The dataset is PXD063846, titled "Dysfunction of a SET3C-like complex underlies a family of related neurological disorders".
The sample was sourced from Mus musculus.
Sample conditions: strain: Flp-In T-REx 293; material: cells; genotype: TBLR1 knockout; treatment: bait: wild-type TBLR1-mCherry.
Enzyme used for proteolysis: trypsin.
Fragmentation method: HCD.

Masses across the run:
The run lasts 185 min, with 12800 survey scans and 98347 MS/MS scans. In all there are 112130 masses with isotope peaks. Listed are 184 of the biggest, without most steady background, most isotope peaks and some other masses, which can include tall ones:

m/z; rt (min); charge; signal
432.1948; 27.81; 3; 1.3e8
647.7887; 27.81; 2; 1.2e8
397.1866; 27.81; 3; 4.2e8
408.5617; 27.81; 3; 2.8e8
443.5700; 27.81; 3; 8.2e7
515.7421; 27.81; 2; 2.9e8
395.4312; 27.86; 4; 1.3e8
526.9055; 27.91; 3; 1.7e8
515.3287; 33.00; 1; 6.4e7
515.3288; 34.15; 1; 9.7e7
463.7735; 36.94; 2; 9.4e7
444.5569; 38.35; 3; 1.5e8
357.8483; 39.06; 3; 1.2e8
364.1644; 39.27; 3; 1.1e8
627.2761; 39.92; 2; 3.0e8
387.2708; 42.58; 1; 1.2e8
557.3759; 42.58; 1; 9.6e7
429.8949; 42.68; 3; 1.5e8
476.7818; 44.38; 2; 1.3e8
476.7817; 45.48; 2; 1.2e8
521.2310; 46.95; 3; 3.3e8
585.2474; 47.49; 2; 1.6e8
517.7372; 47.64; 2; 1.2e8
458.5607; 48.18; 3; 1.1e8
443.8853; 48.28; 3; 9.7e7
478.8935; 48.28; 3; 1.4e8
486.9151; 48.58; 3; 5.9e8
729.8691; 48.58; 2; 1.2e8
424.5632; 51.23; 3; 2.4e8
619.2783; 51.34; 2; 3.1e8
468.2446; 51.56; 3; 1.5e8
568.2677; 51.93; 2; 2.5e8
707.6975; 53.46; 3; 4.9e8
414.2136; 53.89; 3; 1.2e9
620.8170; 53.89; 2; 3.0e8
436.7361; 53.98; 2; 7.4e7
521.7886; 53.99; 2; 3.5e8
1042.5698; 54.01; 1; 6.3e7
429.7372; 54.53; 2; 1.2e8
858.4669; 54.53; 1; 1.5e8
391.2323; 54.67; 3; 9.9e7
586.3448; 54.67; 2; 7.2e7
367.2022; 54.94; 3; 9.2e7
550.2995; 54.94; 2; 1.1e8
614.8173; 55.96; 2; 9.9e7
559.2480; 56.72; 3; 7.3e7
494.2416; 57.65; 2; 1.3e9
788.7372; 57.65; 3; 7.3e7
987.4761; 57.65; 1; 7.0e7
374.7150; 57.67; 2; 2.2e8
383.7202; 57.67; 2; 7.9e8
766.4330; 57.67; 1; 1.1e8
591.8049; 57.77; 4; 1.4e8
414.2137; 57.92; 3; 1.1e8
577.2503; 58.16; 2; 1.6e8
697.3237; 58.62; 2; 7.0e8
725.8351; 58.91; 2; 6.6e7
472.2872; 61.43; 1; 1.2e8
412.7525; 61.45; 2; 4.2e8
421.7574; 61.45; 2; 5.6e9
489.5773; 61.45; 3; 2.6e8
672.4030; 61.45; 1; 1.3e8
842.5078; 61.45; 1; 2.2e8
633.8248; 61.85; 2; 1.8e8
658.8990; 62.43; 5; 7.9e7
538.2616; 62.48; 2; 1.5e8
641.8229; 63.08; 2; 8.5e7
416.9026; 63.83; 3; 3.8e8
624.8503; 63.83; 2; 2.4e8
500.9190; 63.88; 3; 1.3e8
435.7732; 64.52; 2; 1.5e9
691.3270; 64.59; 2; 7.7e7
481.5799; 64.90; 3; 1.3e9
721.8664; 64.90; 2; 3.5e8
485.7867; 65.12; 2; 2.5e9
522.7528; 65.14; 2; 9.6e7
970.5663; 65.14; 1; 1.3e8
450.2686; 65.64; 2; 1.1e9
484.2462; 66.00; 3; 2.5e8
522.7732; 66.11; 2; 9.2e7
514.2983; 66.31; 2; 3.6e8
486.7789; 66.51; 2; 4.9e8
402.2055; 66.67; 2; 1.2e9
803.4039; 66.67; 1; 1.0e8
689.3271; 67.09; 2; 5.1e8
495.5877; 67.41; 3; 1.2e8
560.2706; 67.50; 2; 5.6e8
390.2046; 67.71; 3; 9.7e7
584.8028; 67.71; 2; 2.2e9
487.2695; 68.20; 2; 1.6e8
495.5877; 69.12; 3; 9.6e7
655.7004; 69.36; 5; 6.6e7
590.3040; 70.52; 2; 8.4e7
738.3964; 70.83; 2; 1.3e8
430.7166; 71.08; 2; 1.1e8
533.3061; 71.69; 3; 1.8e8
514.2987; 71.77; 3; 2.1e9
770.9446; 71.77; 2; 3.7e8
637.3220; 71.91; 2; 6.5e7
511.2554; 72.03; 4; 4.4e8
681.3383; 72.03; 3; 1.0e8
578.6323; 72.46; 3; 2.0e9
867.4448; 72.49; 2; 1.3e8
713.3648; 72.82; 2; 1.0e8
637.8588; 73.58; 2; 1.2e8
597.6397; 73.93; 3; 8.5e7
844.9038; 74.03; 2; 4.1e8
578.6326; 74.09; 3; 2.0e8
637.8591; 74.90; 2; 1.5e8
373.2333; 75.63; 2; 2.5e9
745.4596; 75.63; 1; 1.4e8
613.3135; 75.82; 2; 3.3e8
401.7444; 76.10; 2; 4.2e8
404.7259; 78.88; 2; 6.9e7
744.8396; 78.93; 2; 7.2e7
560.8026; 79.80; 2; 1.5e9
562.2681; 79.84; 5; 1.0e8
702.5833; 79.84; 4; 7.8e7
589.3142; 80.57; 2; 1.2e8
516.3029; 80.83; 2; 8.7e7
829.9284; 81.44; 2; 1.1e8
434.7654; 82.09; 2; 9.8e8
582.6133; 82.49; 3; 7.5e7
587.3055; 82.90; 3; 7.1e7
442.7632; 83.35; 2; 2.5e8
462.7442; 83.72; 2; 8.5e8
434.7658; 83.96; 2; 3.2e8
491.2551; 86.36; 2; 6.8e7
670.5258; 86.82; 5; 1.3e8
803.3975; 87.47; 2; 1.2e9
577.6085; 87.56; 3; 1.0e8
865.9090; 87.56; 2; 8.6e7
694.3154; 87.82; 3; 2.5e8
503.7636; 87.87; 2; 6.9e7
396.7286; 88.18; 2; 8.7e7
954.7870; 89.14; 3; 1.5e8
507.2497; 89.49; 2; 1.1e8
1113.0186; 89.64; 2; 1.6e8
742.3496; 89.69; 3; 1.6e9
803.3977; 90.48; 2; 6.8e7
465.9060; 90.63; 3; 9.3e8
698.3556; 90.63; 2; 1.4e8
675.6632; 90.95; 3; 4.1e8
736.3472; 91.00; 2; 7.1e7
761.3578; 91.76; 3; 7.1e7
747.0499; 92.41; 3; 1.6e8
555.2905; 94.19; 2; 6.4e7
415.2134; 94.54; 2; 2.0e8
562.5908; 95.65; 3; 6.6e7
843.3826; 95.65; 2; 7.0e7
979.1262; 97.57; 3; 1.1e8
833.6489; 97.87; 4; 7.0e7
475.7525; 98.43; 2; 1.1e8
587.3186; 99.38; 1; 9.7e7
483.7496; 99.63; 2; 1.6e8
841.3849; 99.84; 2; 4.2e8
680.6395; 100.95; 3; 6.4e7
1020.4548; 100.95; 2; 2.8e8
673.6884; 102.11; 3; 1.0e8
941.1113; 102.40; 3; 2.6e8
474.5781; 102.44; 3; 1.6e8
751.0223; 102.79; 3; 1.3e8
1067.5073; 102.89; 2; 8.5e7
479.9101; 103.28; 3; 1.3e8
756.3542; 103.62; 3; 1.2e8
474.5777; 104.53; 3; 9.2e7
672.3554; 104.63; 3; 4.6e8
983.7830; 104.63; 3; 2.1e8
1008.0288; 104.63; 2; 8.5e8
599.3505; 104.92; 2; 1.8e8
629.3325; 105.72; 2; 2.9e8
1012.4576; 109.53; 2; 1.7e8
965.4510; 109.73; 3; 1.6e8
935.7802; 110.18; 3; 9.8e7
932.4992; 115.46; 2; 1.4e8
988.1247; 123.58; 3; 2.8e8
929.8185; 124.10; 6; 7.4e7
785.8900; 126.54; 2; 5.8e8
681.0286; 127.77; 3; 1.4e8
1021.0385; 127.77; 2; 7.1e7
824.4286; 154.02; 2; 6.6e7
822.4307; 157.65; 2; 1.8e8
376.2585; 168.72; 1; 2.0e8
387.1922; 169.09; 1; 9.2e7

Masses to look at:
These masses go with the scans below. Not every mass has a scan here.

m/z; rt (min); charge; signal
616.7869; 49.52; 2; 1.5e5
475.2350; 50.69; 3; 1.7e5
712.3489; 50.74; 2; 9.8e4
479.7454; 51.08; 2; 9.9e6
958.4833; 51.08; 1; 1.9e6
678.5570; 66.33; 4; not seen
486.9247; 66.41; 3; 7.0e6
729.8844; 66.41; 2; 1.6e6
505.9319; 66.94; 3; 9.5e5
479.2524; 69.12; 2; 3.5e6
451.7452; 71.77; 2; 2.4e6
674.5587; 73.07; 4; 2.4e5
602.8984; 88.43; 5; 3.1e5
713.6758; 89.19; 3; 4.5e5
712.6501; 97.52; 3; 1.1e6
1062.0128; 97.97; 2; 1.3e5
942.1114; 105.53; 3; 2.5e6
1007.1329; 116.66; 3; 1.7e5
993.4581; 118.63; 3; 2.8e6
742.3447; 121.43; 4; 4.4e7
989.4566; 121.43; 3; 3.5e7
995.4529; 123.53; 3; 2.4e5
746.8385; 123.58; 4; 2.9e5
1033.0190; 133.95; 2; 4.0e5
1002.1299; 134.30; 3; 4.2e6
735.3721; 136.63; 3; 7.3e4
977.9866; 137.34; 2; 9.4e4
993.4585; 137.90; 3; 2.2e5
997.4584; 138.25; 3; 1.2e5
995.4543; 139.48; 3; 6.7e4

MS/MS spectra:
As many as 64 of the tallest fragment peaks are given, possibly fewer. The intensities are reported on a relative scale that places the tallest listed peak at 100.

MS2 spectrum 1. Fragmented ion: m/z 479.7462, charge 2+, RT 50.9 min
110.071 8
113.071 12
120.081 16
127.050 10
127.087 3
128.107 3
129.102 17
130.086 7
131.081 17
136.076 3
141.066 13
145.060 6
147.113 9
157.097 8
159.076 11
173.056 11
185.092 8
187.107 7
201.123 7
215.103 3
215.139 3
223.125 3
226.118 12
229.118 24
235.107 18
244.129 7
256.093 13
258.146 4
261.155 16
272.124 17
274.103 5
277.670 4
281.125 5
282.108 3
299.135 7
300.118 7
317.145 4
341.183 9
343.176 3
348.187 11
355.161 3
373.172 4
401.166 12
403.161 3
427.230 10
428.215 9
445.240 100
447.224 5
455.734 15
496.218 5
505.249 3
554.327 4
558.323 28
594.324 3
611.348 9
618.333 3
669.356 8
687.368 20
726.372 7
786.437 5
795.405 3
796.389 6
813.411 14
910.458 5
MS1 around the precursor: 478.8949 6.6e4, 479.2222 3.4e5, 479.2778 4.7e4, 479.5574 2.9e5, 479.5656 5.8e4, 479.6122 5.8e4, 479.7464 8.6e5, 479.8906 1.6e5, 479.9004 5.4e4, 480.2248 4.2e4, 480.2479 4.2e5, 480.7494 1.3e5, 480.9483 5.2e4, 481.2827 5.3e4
Annotated peaks: 147.113 (y(1)) | 261.155 (y(2)) | 348.187 (y(3)) | 445.240 (y(4)) | 223.125 (y(4)^2) | 558.323 (y(5)) | 687.368 (y(6)) | 786.437 (y(7)) | 173.056 (b(2)) | 272.124 (b(3)) | 401.166 (b(4)) | 129.102 (y(1)-H2O) | 130.086 (y(1)-NH3) | 427.230 (y(4)-H2O) | 428.215 (y(4)-NH3) | 669.356 (y(6)-H2O) | 145.060 (a(2)) | 244.129 (a(3)) | 373.172 (a(4)) | 157.097 (PS-CO internal) | 185.092 (PS internal) | 187.107 (DV-CO internal) | 201.123 (VE-CO internal) | 215.103 (DV internal) | 229.118 (VE internal) | 281.125 (PSN-H2O internal) | 299.135 (PSN internal)
Top candidate: GDVEIPSNK - almost certain

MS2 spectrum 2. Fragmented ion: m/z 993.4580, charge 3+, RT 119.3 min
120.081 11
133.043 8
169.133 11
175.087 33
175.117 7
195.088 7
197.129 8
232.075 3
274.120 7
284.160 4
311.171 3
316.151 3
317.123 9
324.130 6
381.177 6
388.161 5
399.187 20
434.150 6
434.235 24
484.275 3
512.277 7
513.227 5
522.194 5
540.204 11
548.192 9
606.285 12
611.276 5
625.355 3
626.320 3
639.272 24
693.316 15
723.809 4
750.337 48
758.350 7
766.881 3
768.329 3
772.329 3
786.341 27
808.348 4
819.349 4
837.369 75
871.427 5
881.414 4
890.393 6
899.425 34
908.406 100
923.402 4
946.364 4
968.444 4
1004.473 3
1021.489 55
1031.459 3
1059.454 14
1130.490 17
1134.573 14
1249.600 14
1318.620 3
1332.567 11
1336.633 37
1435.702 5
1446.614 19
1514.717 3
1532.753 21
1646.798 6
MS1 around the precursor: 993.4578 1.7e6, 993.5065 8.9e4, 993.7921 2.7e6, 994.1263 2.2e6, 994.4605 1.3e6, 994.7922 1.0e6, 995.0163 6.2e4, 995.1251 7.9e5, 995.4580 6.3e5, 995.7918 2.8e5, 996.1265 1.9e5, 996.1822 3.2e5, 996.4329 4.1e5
Annotated peaks: 175.117 (y(1)) | 434.235 (y(4)) | 606.285 (y(6)) | 693.316 (y(7)) | 750.337 (y(8)) | 837.369 (y(9)) | 908.406 (y(10)) | 1021.489 (y(11)) | 1134.573 (y(12)) | 1249.600 (y(13)) | 1336.633 (y(14)) | 1435.702 (y(15)) | 1532.753 (y(16)) | 766.881 (y(16)^2) | 1646.798 (y(17)) | 195.088 (b(2)) | 324.130 (b(3)) | 540.204 (b(5)) | 639.272 (b(6)) | 786.341 (b(7)) | 899.425 (b(8)) | 1059.454 (b(9)) | 1130.490 (b(10)) | 1332.567 (b(11)) | 1446.614 (b(12)) | 723.809 (b(12)^2) | 772.329 (b(13)^2) | 890.393 (y(10)-H2O) | 1004.473 (y(11)-NH3) | 1318.620 (y(14)-H2O) | 1031.459 (y(20)-H2O^2) | 522.194 (b(5)-H2O) | 768.329 (b(7)-H2O) | 881.414 (b(8)-H2O) | 611.276 (a(6)) | 758.350 (a(7)) | 871.427 (a(8)) | 169.133 (PV-CO internal) | 197.129 (PV internal) | 232.075 (C[Carbamidomethyl]A internal) | 274.120 (IC[Carbamidomethyl] internal) | 284.160 (PVS internal) | 311.171 (NPV internal) | 316.151 (SEV internal) | 317.123 (W[Oxidation]N internal) | 388.161 (AW[Oxidation]N internal) | 399.187 (PVSD internal) | 434.150 (C[Carbamidomethyl]AW[Oxidation] internal) | 548.192 (C[Carbamidomethyl]AW[Oxidation]N internal) | 625.355 (PVSDLL internal) | 120.081 (imm. F) | 133.043 (imm. C(cam))
Top candidate: GHESEVFIC[Carbamidomethyl]AW[Oxidation]NPVSDLLASGSGDSTAR - highly likely

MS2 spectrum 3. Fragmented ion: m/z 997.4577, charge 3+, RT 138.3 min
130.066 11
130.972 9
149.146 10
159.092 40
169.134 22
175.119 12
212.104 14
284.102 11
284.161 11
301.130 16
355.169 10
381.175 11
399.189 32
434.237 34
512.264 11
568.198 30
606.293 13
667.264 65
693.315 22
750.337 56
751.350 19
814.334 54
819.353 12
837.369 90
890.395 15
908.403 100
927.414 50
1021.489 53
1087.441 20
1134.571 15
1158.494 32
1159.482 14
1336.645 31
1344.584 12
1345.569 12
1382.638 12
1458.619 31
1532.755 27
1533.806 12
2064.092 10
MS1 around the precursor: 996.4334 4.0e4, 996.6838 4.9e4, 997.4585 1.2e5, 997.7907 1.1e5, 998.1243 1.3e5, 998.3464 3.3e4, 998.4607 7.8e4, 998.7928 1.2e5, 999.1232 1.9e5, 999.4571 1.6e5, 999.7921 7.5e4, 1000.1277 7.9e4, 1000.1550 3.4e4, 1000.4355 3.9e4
Against scan 2, the neutral mass is about 12.00 Da heavier. Shared peaks include scan 2's y(7), y(8), y(9), y(10), y(11), y(12), y(14) and y(16). Moved by the same mass: scan 2's b(11) to 1344.584, b(12) to 1458.619.
Annotated peaks: 175.119 (y(1)) | 434.237 (y(4)) | 606.293 (y(6)) | 693.315 (y(7)) | 750.337 (y(8)) | 837.369 (y(9)) | 908.403 (y(10)) | 1021.489 (y(11)) | 1134.571 (y(12)) | 1336.645 (y(14)) | 1532.755 (y(16)) | 568.198 (b(5)) | 667.264 (b(6)) | 814.334 (b(7)) | 927.414 (b(8)) | 1087.441 (b(9)) | 1158.494 (b(10)) | 1344.584 (b(11)) | 1458.619 (b(12)) | 819.353 (y(9)-H2O) | 890.395 (y(10)-H2O) | 212.104 (NP internal) | 284.161 (PVS internal) | 301.130 (WN internal) | 399.189 (PVSD internal) | 159.092 (imm. W)
Top candidate: [Formyl]-GHESEVFIC[Carbamidomethyl]AWNPVSDLLASGSGDSTAR - more likely than not

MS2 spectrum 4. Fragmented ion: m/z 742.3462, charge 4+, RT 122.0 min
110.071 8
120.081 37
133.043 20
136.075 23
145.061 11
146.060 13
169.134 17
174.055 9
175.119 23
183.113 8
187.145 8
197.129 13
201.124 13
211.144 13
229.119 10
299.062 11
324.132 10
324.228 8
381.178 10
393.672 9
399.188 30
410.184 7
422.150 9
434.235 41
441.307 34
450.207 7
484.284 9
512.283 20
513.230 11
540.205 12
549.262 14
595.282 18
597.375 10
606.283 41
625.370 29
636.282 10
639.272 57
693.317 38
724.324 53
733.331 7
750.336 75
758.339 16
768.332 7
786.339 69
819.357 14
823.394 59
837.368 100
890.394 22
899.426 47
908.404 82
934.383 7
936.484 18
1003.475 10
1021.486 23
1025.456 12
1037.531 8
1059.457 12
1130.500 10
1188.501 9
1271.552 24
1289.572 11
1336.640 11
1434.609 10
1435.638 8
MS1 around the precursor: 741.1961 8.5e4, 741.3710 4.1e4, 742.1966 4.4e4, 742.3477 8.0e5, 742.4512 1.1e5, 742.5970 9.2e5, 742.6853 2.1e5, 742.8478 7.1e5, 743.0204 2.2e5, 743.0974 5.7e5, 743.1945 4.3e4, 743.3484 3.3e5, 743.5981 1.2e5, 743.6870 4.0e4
Against scan 2, this peptide measures about 12.00 Da lighter. The peaks in common include scan 2's y(4), y(6), y(7), y(8), y(9), y(10), y(11) and y(14). Shifted by that mass: that scan's b(12) to 1434.609.
Annotated peaks: 175.119 (y(1)) | 434.235 (y(4)) | 549.262 (y(5)) | 606.283 (y(6)) | 693.317 (y(7)) | 750.336 (y(8)) | 837.368 (y(9)) | 908.404 (y(10)) | 1021.486 (y(11)) | 1336.640 (y(14)) | 324.132 (b(3)) | 540.205 (b(5)) | 639.272 (b(6)) | 786.339 (b(7)) | 393.672 (b(7)^2) | 899.426 (b(8)) | 1059.457 (b(9)) | 1130.500 (b(10)) | 1434.609 (b(12)) | 819.357 (y(9)-H2O) | 410.184 (y(9)-H2O^2) | 890.394 (y(10)-H2O) | 1003.475 (y(11)-H2O) | 768.332 (b(7)-H2O) | 145.061 (SG internal) | 169.134 (PV-CO internal) | 197.129 (PV internal) | 201.124 (EV-CO internal) | 229.119 (EV internal) | 399.188 (PVSD internal) | 422.150 (C[Carbamidomethyl]AW[Trp->Kynurenin] internal) | 110.071 (imm. H) | 120.081 (imm. F) | 133.043 (imm. C(cam))
Top candidate: GHESEVFIC[Carbamidomethyl]AW[Trp->Kynurenin]NPVSDLLASGSGDSTAR - highly likely

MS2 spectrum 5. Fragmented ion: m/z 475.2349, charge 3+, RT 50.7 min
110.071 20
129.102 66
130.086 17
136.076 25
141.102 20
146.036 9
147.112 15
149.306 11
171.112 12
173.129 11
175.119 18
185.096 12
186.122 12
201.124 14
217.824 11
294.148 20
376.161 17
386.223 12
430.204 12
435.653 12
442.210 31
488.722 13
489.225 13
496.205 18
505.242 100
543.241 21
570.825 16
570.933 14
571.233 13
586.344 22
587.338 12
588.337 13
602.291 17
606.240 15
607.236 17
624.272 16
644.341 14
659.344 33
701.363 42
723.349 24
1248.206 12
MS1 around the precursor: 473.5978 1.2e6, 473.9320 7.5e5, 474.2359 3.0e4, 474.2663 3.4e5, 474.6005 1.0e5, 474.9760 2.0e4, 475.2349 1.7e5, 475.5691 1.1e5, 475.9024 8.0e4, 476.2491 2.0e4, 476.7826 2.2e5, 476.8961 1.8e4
Annotated peaks: 147.112 (y(1)) | 294.148 (y(2)) | 496.205 (y(4)) | 624.272 (y(5)) | 505.242 (b(4)) | 602.291 (b(5)) | 701.363 (b(6)) | 129.102 (y(1)-H2O) | 130.086 (y(1)-NH3) | 607.236 (y(5)-NH3)
Top candidate: KFNDPVVQSDM[Oxidation]K - almost certain

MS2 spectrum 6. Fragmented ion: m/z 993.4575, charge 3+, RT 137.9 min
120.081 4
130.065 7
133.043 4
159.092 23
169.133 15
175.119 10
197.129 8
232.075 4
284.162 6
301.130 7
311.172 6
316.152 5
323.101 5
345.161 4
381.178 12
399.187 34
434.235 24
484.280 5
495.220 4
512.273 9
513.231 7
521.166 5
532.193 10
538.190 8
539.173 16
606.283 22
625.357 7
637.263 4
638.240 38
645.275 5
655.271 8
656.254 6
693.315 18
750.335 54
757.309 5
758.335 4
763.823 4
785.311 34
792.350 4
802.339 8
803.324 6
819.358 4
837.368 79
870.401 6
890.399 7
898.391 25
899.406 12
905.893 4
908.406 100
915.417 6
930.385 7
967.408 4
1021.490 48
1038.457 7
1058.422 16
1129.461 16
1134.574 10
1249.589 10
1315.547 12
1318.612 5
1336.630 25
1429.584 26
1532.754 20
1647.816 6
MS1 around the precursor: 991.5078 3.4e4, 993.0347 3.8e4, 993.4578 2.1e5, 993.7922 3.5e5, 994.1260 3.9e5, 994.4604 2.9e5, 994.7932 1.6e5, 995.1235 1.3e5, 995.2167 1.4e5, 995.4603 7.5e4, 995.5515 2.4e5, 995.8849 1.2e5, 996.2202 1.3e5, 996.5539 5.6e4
The same precursor as scan 2, but 19 min later. A modification may sit on another residue here, which would move the fragments between the two sites. The peaks in common include scan 2's y(8), y(9), y(10), y(11), y(12), y(13), y(14) and y(16).
Annotated peaks: 175.119 (y(1)) | 434.235 (y(4)) | 606.283 (y(6)) | 693.315 (y(7)) | 750.335 (y(8)) | 837.368 (y(9)) | 908.406 (y(10)) | 1021.490 (y(11)) | 1134.574 (y(12)) | 1249.589 (y(13)) | 1336.630 (y(14)) | 1532.754 (y(16)) | 655.271 (b(6)) | 802.339 (b(7)) | 915.417 (b(8)) | 819.358 (y(9)-H2O) | 890.399 (y(10)-H2O) | 1318.612 (y(14)-H2O) | 538.190 (b(5)-H2O) | 637.263 (b(6)-H2O) | 1429.584 (b(12)-NH3) | 763.823 (b(13)-NH3^2) | 169.133 (PV-CO internal) | 197.129 (PV internal) | 232.075 (C[Carbamidomethyl]A internal) | 284.162 (PVS internal) | 301.130 (WN internal) | 311.172 (NPV internal) | 316.152 (SEV internal) | 345.161 (IC[Carbamidomethyl]A internal) | 399.187 (PVSD internal) | 512.273 (PVSDL internal) | 532.193 (C[Carbamidomethyl]AWN internal) | 625.357 (PVSDLL internal) | 120.081 (imm. F) | 133.043 (imm. C(cam)) | 159.092 (imm. W)
Top candidate: GH[Oxidation]ESEVFIC[Carbamidomethyl]AWNPVSDLLASGSGDSTAR - more likely than not

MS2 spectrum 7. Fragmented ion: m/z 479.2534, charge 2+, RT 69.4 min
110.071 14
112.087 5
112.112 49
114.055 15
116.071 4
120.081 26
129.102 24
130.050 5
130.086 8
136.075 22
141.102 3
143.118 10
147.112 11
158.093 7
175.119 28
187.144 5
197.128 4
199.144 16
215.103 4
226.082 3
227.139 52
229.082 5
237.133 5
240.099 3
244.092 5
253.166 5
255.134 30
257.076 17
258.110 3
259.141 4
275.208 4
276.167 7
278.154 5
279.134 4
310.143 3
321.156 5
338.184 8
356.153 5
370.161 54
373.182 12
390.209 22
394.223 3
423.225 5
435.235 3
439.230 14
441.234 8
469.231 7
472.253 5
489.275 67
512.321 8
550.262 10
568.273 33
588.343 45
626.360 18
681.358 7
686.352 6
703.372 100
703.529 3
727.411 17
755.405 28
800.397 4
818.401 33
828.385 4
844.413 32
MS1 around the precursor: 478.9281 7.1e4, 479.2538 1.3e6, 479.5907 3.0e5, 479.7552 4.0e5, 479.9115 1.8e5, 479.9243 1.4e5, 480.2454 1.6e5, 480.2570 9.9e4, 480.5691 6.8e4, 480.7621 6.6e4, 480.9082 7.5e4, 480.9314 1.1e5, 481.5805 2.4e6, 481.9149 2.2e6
Annotated peaks: 175.119 (y(1)) | 276.167 (y(2)) | 390.209 (y(3)) | 489.275 (y(4)) | 588.343 (y(5)) | 703.372 (y(6)) | 818.401 (y(7)) | 255.134 (b(2)) | 370.161 (b(3)) | 469.231 (b(4)) | 158.093 (y(1)-NH3) | 259.141 (y(2)-NH3) | 373.182 (y(3)-NH3) | 472.253 (y(4)-NH3) | 686.352 (y(6)-NH3) | 800.397 (y(7)-H2O) | 112.112 (a(1)) | 227.139 (a(2)) | 441.234 (a(4)) | 199.144 (VV internal) | 215.103 (DV internal) | 112.087 (imm. R-NH3)
Top candidate: [Delta:H(2)C(2)]-IDDVVNTR - highly likely

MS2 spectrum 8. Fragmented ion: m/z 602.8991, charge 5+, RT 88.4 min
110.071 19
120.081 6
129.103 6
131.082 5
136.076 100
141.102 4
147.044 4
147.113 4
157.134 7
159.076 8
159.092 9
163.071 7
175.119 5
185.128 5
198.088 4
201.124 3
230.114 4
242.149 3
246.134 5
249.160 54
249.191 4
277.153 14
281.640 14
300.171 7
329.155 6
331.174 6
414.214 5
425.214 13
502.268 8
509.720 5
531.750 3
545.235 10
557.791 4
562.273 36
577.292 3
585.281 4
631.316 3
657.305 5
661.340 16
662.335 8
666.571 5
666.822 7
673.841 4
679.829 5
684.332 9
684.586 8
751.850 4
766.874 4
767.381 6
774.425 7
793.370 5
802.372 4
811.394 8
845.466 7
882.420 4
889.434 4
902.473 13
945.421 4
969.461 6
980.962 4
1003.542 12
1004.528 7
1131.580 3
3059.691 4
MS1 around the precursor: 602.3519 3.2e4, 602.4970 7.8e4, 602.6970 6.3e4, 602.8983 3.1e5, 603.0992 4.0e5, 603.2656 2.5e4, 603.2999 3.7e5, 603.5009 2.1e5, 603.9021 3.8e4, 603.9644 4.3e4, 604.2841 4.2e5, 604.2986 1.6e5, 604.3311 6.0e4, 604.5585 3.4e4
Annotated peaks: 175.119 (y(1)) | 425.214 (y(3)) | 562.273 (y(4)) | 281.640 (y(4)^2) | 661.340 (y(5)) | 331.174 (y(5)^2) | 774.425 (y(6)) | 845.466 (y(7)) | 902.473 (y(8)) | 1003.542 (y(9)) | 502.268 (y(9)^2) | 1131.580 (y(10)) | 673.841 (y(12)^2) | 766.874 (y(13)^2) | 811.394 (y(20)^3) | 277.153 (b(2)) | 969.461 (b(9)) | 557.791 (y(10)-NH3^2) | 249.160 (a(2)) | 131.082 (AS-CO internal) | 157.134 (LA-CO internal) | 159.076 (AS internal) | 185.128 (LA internal) | 230.114 (TQ internal) | 242.149 (GAL internal) | 300.171 (IW internal) | 414.214 (IWN internal) | 110.071 (imm. H) | 120.081 (imm. F) | 136.076 (imm. Y) | 159.092 (imm. W) | 767.381 (y(13)^2+i)
Top candidate: YLASGSFDKC[Carbamidomethyl]VHIWNTQTGALVHSYR - almost certain

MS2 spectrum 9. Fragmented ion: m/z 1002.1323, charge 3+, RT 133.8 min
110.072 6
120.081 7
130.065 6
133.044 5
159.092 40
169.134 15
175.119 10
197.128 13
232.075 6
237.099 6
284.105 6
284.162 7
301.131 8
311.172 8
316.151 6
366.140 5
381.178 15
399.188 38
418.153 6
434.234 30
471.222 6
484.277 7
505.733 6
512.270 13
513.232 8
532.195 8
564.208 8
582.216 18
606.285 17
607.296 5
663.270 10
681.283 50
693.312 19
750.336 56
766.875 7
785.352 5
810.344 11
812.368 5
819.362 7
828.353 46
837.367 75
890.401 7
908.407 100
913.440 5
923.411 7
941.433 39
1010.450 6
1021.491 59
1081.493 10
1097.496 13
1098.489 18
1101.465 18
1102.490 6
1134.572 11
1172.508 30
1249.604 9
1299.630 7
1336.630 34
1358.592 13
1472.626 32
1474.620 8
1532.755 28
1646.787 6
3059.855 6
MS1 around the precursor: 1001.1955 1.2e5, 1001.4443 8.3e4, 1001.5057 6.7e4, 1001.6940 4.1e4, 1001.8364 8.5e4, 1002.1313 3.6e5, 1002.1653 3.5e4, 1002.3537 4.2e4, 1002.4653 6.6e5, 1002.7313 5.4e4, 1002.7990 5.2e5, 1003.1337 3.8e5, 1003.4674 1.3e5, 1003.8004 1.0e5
Compared with scan 2, this peptide measures about 26.02 Da heavier. Shared peaks include scan 2's y(10), y(11), y(12), y(13), y(14), y(16), y(16)^2 and y(17). Moved by the same mass, divided by the ion's charge: that scan's b(11) to 1358.592, b(12) to 1472.626, b(13)^2 to 785.352.
Annotated peaks: 175.119 (y(1)) | 434.234 (y(4)) | 606.285 (y(6)) | 693.312 (y(7)) | 750.336 (y(8)) | 837.367 (y(9)) | 908.407 (y(10)) | 1021.491 (y(11)) | 1134.572 (y(12)) | 1249.604 (y(13)) | 1336.630 (y(14)) | 1532.755 (y(16)) | 766.875 (y(16)^2) | 1646.787 (y(17)) | 237.099 (b(2)) | 366.140 (b(3)) | 582.216 (b(5)) | 681.283 (b(6)) | 828.353 (b(7)) | 941.433 (b(8)) | 471.222 (b(8)^2) | 1101.465 (b(9)) | 1172.508 (b(10)) | 1358.592 (b(11)) | 1472.626 (b(12)) | 785.352 (b(13)^2) | 819.362 (y(9)-H2O) | 890.401 (y(10)-H2O) | 564.208 (b(5)-H2O) | 663.270 (b(6)-H2O) | 810.344 (b(7)-H2O) | 913.440 (a(8)) | 169.134 (PV-CO internal) | 197.128 (PV internal) | 232.075 (C[Carbamidomethyl]A internal) | 284.162 (PVS internal) | 301.131 (WN internal) | 311.172 (NPV internal) | 316.151 (SEV internal) | 399.188 (PVSD internal) | 418.153 (C[Carbamidomethyl]AW internal) | 512.270 (PVSDL internal) | 532.195 (C[Carbamidomethyl]AWN internal) | 110.072 (imm. H) | 120.081 (imm. F) | 133.044 (imm. C(cam)) | 159.092 (imm. W)
Top candidate: [Acetyl]-GHESEVFIC[Carbamidomethyl]AWNPVSDLLASGSGDSTAR - highly likely

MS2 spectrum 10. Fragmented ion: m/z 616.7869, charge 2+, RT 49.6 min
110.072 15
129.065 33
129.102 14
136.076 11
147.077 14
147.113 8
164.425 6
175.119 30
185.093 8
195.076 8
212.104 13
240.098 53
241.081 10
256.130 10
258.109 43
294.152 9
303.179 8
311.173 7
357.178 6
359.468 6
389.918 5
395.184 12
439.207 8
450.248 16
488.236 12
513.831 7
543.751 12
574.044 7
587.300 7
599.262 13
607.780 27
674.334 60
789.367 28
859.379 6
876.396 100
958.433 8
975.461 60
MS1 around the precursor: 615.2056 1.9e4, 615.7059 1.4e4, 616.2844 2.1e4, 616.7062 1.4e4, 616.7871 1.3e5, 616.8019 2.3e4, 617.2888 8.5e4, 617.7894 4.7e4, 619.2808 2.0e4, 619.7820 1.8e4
Annotated peaks: 175.119 (y(1)) | 303.179 (y(2)) | 450.248 (y(3)) | 587.300 (y(4)) | 674.334 (y(5)) | 789.367 (y(6)) | 395.184 (y(6)^2) | 876.396 (y(7)) | 975.461 (y(8)) | 488.236 (y(8)^2) | 258.109 (b(2)) | 357.178 (b(3)) | 859.379 (y(7)-NH3) | 958.433 (y(8)-NH3) | 543.751 (y(9)-NH3^2) | 240.098 (b(2)-H2O) | 241.081 (b(2)-NH3) | 607.780 (precursor-H2O^2) | 110.072 (imm. H)
Top candidate: EQVSDSHFQR - almost certain

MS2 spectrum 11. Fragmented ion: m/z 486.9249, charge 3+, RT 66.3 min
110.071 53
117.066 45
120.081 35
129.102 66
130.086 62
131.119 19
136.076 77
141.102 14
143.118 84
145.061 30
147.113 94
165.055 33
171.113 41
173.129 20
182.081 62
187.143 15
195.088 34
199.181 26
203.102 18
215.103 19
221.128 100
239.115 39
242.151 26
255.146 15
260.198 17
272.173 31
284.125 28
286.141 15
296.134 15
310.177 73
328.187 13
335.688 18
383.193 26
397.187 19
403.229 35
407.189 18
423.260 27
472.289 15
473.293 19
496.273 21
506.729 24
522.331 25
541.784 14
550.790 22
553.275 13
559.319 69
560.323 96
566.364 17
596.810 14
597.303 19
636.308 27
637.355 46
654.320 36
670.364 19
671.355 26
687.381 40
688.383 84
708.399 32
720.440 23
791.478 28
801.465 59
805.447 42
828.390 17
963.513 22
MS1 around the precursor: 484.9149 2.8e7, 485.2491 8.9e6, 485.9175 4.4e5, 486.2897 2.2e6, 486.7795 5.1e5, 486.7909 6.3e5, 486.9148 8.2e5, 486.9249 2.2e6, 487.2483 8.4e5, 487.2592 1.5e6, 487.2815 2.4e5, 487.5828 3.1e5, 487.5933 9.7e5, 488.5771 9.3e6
Annotated peaks: 147.113 (y(1)) | 310.177 (y(2)) | 423.260 (y(3)) | 522.331 (y(4)) | 637.355 (y(5)) | 708.399 (y(6)) | 805.447 (y(7)) | 403.229 (y(7)^2) | 963.513 (y(9)) | 550.790 (y(10)^2) | 145.061 (b(2)) | 553.275 (b(6)) | 654.320 (b(7)) | 129.102 (y(1)-H2O) | 130.086 (y(1)-NH3) | 541.784 (y(10)-H2O^2) | 636.308 (b(7)-H2O) | 117.066 (a(2)) | 284.125 (PAD internal) | 286.141 (ADV internal) | 296.134 (THG internal) | 328.187 (DVL internal) | 383.193 (PADV internal) | 496.273 (PADVL internal) | 110.071 (imm. H) | 136.076 (imm. Y)
Top candidate: GSITHGTPADVLYK - almost certain

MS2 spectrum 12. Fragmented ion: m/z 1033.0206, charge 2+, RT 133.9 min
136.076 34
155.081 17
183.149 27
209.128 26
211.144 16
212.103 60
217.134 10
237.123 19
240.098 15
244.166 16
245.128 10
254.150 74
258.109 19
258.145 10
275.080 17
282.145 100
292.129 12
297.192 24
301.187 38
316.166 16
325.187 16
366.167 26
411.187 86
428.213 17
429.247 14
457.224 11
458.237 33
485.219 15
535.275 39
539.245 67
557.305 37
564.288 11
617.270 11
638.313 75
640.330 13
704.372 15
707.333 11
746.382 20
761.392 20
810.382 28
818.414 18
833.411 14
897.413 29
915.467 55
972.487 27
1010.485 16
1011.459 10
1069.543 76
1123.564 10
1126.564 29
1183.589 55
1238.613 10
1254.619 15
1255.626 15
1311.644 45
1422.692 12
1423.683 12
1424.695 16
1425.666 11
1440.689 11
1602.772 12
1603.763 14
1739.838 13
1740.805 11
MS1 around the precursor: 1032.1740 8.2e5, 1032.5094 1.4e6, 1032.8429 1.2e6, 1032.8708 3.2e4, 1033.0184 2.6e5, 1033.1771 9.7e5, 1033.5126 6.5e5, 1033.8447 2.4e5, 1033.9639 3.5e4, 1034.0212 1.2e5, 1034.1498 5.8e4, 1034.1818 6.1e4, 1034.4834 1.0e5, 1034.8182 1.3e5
Annotated peaks: no assignments
Top candidate: no confident match

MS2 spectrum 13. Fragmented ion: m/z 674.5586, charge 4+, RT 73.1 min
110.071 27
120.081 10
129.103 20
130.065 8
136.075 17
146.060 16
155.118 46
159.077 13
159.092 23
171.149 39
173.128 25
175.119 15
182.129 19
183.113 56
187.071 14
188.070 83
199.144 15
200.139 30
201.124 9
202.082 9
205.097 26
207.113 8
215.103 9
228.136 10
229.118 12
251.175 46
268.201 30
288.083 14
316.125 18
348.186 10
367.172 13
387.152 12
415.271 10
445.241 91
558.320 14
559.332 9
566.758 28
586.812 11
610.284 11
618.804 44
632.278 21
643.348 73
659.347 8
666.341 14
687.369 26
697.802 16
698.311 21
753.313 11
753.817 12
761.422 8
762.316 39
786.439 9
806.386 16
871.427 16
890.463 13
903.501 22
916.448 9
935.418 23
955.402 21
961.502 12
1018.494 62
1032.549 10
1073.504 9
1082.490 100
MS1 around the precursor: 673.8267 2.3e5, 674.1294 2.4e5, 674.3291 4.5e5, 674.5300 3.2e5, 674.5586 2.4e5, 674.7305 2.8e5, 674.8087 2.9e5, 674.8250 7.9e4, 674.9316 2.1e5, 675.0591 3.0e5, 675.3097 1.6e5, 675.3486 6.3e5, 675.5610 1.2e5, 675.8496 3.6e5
Relative to scan 1, this peptide measures about 1736.73 Da heavier. The peaks in common include scan 1's y(3), y(4), y(5), y(6) and y(7).
Annotated peaks: 348.186 (y(3)) | 445.241 (y(4)) | 558.320 (y(5)) | 687.369 (y(6)) | 786.439 (y(7)) | 1073.504 (y(10)) | 367.172 (b(4)) | 916.448 (b(9)) | 566.758 (b(11)^2) | 632.278 (b(12)^2) | 697.802 (b(13)^2) | 762.316 (b(14)^2) | 955.402 (b(18)^2) | 129.103 (y(1)-H2O) | 753.313 (b(14)-H2O^2) | 753.817 (b(14)-NH3^2) | 288.083 (DGD internal) | 387.152 (VDGD internal) | 110.071 (imm. H)
Top candidate: GAHTIANNHTDMMEVDGDVEIPSNK - almost certain

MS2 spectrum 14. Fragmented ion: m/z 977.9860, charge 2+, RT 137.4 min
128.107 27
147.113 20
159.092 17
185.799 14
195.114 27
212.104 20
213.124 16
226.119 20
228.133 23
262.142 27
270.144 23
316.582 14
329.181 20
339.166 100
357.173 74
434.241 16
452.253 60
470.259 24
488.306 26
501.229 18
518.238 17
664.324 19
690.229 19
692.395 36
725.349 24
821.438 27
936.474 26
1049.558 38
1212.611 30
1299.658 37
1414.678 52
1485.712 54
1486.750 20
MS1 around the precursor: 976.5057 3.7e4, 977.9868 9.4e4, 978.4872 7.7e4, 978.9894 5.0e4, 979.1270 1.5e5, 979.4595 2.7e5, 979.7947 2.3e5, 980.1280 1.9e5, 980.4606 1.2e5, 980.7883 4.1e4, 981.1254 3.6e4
Annotated peaks: 147.113 (y(1)) | 262.142 (y(2)) | 488.306 (y(4)) | 692.395 (y(6)) | 821.438 (y(7)) | 936.474 (y(8)) | 1049.558 (y(9)) | 1212.611 (y(10)) | 1299.658 (y(11)) | 1414.678 (y(12)) | 1485.712 (y(13)) | 213.124 (b(2)) | 270.144 (b(3)) | 357.173 (b(4)) | 470.259 (b(5)) | 195.114 (b(2)-H2O) | 339.166 (b(4)-H2O) | 452.253 (b(5)-H2O) | 725.349 (b(8)-H2O) | 128.107 (a(1)) | 329.181 (a(4))
Top candidate: [Acetyl]-LGGSLADSYLDEGFLLDK - highly likely

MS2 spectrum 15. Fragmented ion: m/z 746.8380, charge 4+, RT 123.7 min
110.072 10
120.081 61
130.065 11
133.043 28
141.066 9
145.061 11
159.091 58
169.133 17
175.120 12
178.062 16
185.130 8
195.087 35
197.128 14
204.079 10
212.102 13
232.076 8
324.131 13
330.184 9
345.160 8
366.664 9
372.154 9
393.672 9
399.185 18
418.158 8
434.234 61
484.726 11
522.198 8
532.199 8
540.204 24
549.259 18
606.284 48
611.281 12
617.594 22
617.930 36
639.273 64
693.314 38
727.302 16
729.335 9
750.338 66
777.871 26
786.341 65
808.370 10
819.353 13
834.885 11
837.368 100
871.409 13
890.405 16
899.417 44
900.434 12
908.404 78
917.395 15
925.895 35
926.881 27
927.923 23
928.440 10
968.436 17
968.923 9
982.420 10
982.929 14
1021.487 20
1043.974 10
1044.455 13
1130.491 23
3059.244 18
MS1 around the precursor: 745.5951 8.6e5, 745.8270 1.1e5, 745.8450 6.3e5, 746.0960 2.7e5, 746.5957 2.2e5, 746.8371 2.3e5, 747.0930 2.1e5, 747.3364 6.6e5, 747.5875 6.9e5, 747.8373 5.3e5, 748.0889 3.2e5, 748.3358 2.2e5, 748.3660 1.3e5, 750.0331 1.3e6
Compared with scan 2, this peptide measures about 5.97 Da heavier. The peaks in common include that scan's y(1), y(4), y(6), y(7), y(8), y(9), y(10) and y(11).
Annotated peaks: 175.120 (y(1)) | 434.234 (y(4)) | 549.259 (y(5)) | 606.284 (y(6)) | 693.314 (y(7)) | 750.338 (y(8)) | 837.368 (y(9)) | 908.404 (y(10)) | 1021.487 (y(11)) | 729.335 (y(15)^2) | 777.871 (y(16)^2) | 834.885 (y(17)^2) | 927.923 (y(18)^2) | 195.087 (b(2)) | 324.131 (b(3)) | 540.204 (b(5)) | 639.273 (b(6)) | 786.341 (b(7)) | 393.672 (b(7)^2) | 899.417 (b(8)) | 1130.491 (b(10)) | 925.895 (b(16)^2) | 982.420 (b(17)^2) | 366.664 (y(8)-H2O^2) | 819.353 (y(9)-H2O) | 890.405 (y(10)-H2O) | 522.198 (b(5)-H2O) | 611.281 (a(6)) | 145.061 (SG internal) | 169.133 (PV-CO internal) | 185.130 (LA internal) | 197.128 (PV internal) | 204.079 (C[Carbamidomethyl]A-CO internal) | 212.102 (NP internal) | 232.076 (C[Carbamidomethyl]A internal) | 345.160 (IC[Carbamidomethyl]A internal) | 532.199 (C[Carbamidomethyl]AWN internal) | 110.072 (imm. H) | 120.081 (imm. F) | 133.043 (imm. C(cam)) | 159.091 (imm. W) | 982.929 (b(17)^2+i)
Top candidate: GHESEVFIC[Carbamidomethyl]AWNPVSDLLASGSGDSTAR plus a sodium ion in place of a proton (+21.982 Da), site not determined - highly likely

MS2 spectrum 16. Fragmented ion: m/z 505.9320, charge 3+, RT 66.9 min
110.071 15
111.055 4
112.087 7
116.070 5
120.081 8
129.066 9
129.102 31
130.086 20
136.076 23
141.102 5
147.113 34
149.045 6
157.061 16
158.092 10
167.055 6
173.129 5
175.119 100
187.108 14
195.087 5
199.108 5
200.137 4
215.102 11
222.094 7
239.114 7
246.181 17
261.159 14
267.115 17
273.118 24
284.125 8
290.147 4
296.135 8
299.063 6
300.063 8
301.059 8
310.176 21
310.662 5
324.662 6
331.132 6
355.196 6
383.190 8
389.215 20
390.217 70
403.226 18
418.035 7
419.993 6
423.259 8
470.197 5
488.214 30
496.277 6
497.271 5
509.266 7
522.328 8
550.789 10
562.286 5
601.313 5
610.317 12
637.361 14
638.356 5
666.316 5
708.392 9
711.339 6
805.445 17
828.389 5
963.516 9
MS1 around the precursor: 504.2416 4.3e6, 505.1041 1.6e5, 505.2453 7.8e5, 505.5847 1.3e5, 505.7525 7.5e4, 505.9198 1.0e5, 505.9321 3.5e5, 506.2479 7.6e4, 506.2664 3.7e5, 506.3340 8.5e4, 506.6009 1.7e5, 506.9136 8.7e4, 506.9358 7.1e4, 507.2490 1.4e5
Relative to scan 11, this peptide measures about 57.02 Da heavier. Recurring here: that scan's y(3), y(4), y(5), y(6), y(7), y(7)^2, y(9) and y(10)^2. Shifted by that mass: that scan's b(7) to 711.339.
Annotated peaks: 147.113 (y(1)) | 310.176 (y(2)) | 423.259 (y(3)) | 522.328 (y(4)) | 637.361 (y(5)) | 708.392 (y(6)) | 805.445 (y(7)) | 403.226 (y(7)^2) | 963.516 (y(9)) | 550.789 (y(10)^2) | 601.313 (y(11)^2) | 711.339 (b(7)) | 129.102 (y(1)-H2O) | 130.086 (y(1)-NH3) | 284.125 (PAD internal) | 296.135 (THG internal) | 383.190 (PADV internal) | 496.277 (PADVL internal) | 110.071 (imm. H) | 136.076 (imm. Y)
Top candidate: [Carbamidomethyl]-GSITHGTPADVLYK - more likely than not

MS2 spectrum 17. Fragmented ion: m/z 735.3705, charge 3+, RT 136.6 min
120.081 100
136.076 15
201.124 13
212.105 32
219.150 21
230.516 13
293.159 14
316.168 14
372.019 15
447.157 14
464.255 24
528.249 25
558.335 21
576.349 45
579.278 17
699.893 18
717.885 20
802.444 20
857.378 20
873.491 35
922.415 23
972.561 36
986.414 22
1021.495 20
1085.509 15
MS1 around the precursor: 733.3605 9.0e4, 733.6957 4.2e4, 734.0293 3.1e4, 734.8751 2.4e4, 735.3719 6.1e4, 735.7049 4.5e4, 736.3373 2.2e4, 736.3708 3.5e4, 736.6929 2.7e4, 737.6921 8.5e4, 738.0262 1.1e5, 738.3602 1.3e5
Annotated peaks: 528.249 (y(4)) | 857.378 (y(7)) | 986.414 (y(8)) | 293.159 (b(2)) | 576.349 (b(5)) | 802.444 (b(7)) | 873.491 (b(8)) | 972.561 (b(9)) | 579.278 (y(5)-CH4SO) | 922.415 (y(8)-CH4SO) | 558.335 (b(5)-H2O) | 120.081 (imm. F)
Top candidate: [Acetyl]-LHLGIPEAVFVEDVDSFM[Oxidation]K - about even

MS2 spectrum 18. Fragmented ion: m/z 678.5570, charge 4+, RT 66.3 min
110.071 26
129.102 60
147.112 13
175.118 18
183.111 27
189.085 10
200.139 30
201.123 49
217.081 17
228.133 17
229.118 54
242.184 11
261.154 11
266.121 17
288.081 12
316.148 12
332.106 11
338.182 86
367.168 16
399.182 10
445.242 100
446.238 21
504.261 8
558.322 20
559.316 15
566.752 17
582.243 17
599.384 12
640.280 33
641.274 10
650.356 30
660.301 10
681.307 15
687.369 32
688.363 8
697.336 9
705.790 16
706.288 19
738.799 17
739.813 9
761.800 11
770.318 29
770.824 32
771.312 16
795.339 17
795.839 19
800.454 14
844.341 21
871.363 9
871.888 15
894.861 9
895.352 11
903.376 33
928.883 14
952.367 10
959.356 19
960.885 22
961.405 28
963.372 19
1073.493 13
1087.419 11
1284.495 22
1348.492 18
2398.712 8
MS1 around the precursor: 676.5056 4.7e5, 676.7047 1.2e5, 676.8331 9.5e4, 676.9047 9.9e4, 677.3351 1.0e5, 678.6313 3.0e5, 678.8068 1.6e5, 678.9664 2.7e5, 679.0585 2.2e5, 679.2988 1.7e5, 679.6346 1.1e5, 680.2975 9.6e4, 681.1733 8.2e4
Relative to scan 13, the neutral mass is about 15.99 Da heavier. Recurring here: that scan's b(4), b(11)^2, y(4), y(5), y(6) and y(10). Shifted by that mass, divided by the ion's charge: scan 13's b(12)^2 to 640.280, b(13)^2 to 705.790, b(14)^2 to 770.318.
Annotated peaks: 147.112 (y(1)) | 261.154 (y(2)) | 445.242 (y(4)) | 558.322 (y(5)) | 687.369 (y(6)) | 1073.493 (y(10)) | 266.121 (b(3)) | 367.168 (b(4)) | 566.752 (b(11)^2) | 640.280 (b(12)^2) | 705.790 (b(13)^2) | 770.318 (b(14)^2) | 963.372 (b(18)^2) | 129.102 (y(1)-H2O) | 761.800 (b(14)-NH3^2) | 288.081 (DGD internal) | 110.071 (imm. H) | 706.288 (b(13)^2+i) | 770.824 (b(14)^2+i)
Top candidate: GAHTIANNHTDM[Oxidation]MEVDGDVEIPSNK - highly likely or GAHTIANNHTDMM[Oxidation]EVDGDVEIPSNK - less likely

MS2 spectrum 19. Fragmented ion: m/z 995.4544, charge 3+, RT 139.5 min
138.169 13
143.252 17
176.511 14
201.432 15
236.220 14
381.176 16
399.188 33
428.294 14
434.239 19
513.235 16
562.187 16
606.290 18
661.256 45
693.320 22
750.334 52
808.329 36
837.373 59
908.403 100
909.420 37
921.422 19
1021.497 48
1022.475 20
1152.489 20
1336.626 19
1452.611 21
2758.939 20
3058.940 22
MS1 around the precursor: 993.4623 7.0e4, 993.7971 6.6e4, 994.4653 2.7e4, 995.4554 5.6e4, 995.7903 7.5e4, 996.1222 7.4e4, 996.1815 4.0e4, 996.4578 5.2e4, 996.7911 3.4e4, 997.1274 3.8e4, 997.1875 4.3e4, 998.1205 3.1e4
The same neutral mass as scan 15, in a different charge state, but 16 min later. A modification may sit on another residue here, which would move the fragments between the two sites. Recurring here: scan 15's y(4), y(6), y(7), y(8), y(9), y(10) and y(11).
Annotated peaks: 434.239 (y(4)) | 606.290 (y(6)) | 693.320 (y(7)) | 750.334 (y(8)) | 837.373 (y(9)) | 908.403 (y(10)) | 1021.497 (y(11)) | 1336.626 (y(14)) | 562.187 (b(5)) | 661.256 (b(6)) | 808.329 (b(7)) | 921.422 (b(8)) | 1152.489 (b(10)) | 1452.611 (b(12)) | 399.188 (PVSD internal)
Top candidate: GHESEVFIC[Carbamidomethyl]AWNPVSDLLASGSGDSTAR and a sodium ion in place of a proton (+21.982 Da), position not fixed by the fragments - highly likely

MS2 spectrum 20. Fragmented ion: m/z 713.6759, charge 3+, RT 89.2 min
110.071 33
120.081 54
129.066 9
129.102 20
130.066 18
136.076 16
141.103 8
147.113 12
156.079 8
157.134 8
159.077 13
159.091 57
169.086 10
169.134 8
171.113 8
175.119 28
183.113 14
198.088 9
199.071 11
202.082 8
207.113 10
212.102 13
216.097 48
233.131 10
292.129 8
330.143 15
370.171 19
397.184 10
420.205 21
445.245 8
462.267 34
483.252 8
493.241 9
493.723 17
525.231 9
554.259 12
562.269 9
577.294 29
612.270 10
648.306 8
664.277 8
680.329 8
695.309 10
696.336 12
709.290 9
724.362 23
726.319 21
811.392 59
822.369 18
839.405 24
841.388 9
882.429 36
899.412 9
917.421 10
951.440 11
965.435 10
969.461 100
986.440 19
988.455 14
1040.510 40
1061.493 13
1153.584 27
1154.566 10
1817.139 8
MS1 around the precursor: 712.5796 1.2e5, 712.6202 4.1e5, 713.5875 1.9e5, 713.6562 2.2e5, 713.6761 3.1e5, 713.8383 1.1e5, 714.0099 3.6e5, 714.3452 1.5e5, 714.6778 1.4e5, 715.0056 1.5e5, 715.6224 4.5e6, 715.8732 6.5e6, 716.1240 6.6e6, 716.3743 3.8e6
Annotated peaks: 175.119 (y(1)) | 462.267 (y(4)) | 577.294 (y(5)) | 724.362 (y(6)) | 811.392 (y(7)) | 882.429 (y(8)) | 969.461 (y(9)) | 1040.510 (y(10)) | 1153.584 (y(11)) | 216.097 (b(2)) | 330.143 (b(3)) | 612.270 (b(6)) | 726.319 (b(7)) | 839.405 (b(8)) | 986.440 (b(9)) | 445.245 (y(4)-NH3) | 951.440 (y(9)-H2O) | 198.088 (b(2)-H2O) | 199.071 (b(2)-NH3) | 709.290 (b(7)-NH3) | 822.369 (b(8)-NH3) | 159.077 (AS internal) | 212.102 (NP internal) | 397.184 (NPNA internal) | 120.081 (imm. F)
Top candidate: TNNPNANLM[Oxidation]LASASFDSTVR - almost certain

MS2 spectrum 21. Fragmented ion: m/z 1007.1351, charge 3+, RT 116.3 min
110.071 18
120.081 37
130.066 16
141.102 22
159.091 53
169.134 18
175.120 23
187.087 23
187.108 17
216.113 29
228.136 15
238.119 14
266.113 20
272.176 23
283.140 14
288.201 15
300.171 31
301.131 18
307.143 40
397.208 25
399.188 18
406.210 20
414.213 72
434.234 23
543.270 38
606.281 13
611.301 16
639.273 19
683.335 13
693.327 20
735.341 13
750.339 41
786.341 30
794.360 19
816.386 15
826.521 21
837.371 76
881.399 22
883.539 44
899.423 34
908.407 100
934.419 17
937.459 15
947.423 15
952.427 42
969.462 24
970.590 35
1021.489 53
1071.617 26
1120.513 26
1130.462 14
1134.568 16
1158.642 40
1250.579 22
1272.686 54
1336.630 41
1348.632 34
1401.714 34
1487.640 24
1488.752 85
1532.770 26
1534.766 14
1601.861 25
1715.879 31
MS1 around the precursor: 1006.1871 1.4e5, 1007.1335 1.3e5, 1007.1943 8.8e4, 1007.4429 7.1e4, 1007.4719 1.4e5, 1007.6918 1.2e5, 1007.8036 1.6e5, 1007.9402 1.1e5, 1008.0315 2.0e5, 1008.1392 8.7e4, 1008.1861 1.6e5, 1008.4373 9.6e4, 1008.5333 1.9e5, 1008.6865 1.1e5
Annotated peaks: no assignments
Top candidate: no peptide assigned

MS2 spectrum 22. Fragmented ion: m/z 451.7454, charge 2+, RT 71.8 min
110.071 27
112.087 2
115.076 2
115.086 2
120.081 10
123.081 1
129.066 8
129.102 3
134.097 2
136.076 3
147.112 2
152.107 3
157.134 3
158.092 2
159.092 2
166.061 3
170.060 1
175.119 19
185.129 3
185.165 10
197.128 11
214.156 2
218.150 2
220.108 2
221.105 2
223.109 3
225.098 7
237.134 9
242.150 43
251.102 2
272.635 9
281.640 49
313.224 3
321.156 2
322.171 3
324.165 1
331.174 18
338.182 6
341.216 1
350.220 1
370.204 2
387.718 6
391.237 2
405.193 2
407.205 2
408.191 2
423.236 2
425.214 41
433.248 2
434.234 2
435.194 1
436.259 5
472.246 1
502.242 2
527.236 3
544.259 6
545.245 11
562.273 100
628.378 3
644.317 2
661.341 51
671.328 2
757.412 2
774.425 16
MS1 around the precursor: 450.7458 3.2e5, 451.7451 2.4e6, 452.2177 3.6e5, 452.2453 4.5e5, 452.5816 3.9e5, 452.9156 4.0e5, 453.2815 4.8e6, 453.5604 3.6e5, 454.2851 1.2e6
Relative to scan 8, this peptide measures about 2107.98 Da lighter. The peaks in common include scan 8's y(1), y(3), y(4), y(4)^2, y(5), y(5)^2 and y(6).
Annotated peaks: 175.119 (y(1)) | 338.182 (y(2)) | 425.214 (y(3)) | 562.273 (y(4)) | 281.640 (y(4)^2) | 661.341 (y(5)) | 331.174 (y(5)^2) | 774.425 (y(6)) | 387.718 (y(6)^2) | 423.236 (y(7)^2) | 129.066 (b(2)) | 242.150 (b(3)) | 341.216 (b(4)) | 158.092 (y(1)-NH3) | 321.156 (y(2)-NH3) | 407.205 (y(3)-H2O) | 408.191 (y(3)-NH3) | 544.259 (y(4)-H2O) | 545.245 (y(4)-NH3) | 272.635 (y(4)-H2O^2) | 644.317 (y(5)-NH3) | 322.171 (y(5)-H2O^2) | 214.156 (a(3)) | 313.224 (a(4)) | 157.134 (AL-CO internal) | 185.129 (AL internal) | 223.109 (SY-CO internal) | 225.098 (HS internal) | 237.134 (VH internal) | 251.102 (SY internal) | 324.165 (VHS internal) | 350.220 (LVH internal) | 110.071 (imm. H) | 112.087 (imm. R-NH3) | 136.076 (imm. Y)
Top candidate: GALVHSYR - almost certain

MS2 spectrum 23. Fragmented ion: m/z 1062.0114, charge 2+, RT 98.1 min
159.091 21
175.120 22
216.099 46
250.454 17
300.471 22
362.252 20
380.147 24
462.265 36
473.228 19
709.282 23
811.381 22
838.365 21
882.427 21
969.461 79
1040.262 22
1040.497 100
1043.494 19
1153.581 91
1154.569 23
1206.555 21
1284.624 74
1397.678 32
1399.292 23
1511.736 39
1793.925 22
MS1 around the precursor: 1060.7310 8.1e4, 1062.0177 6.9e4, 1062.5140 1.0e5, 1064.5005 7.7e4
Against scan 20, the neutral mass is about 16.00 Da lighter. Shared peaks include that scan's b(2), y(1), y(4), y(7), y(8), y(9), y(10) and y(11).
Annotated peaks: 175.120 (y(1)) | 462.265 (y(4)) | 811.381 (y(7)) | 882.427 (y(8)) | 969.461 (y(9)) | 1040.497 (y(10)) | 1153.581 (y(11)) | 1284.624 (y(12)) | 1511.736 (y(14)) | 216.099 (b(2)) | 1154.569 (b(11)) | 709.282 (b(7)-NH3)
Top candidate: TNNPNANLMLASASFDSTVR - almost certain

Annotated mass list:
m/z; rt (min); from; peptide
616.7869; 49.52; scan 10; EQVSDSHFQR
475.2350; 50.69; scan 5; KFNDPVVQSDM[Oxidation]K
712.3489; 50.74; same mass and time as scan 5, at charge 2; KFNDPVVQSDM[Oxidation]K
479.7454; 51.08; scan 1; GDVEIPSNK
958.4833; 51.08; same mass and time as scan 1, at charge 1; GDVEIPSNK
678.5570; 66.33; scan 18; GAHTIANNHTDM[Oxidation]MEVDGDVEIPSNK (site uncertain)
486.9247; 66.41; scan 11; GSITHGTPADVLYK
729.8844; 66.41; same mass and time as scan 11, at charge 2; GSITHGTPADVLYK
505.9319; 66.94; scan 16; [Carbamidomethyl]-GSITHGTPADVLYK (uncertain)
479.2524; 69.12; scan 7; [Delta:H(2)C(2)]-IDDVVNTR
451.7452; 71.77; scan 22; GALVHSYR
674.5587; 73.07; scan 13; GAHTIANNHTDMMEVDGDVEIPSNK
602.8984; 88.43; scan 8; YLASGSFDKC[Carbamidomethyl]VHIWNTQTGALVHSYR
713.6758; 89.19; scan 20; TNNPNANLM[Oxidation]LASASFDSTVR
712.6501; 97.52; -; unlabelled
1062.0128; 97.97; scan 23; TNNPNANLMLASASFDSTVR
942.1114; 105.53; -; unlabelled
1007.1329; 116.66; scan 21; unlabelled
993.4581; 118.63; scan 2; GHESEVFIC[Carbamidomethyl]AW[Oxidation]NPVSDLLASGSGDSTAR
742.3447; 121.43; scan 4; GHESEVFIC[Carbamidomethyl]AW[Trp->Kynurenin]NPVSDLLASGSGDSTAR
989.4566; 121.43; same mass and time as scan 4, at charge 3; GHESEVFIC[Carbamidomethyl]AW[Trp->Kynurenin]NPVSDLLASGSGDSTAR
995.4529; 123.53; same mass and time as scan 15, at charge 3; GHESEVFIC[Carbamidomethyl]AWNPVSDLLASGSGDSTAR with a sodium ion in place of a proton (+21.982 Da); the site is not settled
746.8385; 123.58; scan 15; GHESEVFIC[Carbamidomethyl]AWNPVSDLLASGSGDSTAR and a sodium ion in place of a proton (+21.982 Da), position not fixed by the fragments
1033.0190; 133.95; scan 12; unlabelled
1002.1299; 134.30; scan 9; [Acetyl]-GHESEVFIC[Carbamidomethyl]AWNPVSDLLASGSGDSTAR
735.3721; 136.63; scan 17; [Acetyl]-LHLGIPEAVFVEDVDSFM[Oxidation]K (only a guess)
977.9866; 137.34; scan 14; [Acetyl]-LGGSLADSYLDEGFLLDK
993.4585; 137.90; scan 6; GH[Oxidation]ESEVFIC[Carbamidomethyl]AWNPVSDLLASGSGDSTAR (uncertain)
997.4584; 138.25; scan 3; [Formyl]-GHESEVFIC[Carbamidomethyl]AWNPVSDLLASGSGDSTAR (uncertain)
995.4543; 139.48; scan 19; GHESEVFIC[Carbamidomethyl]AWNPVSDLLASGSGDSTAR plus a sodium ion in place of a proton (+21.982 Da), site not determined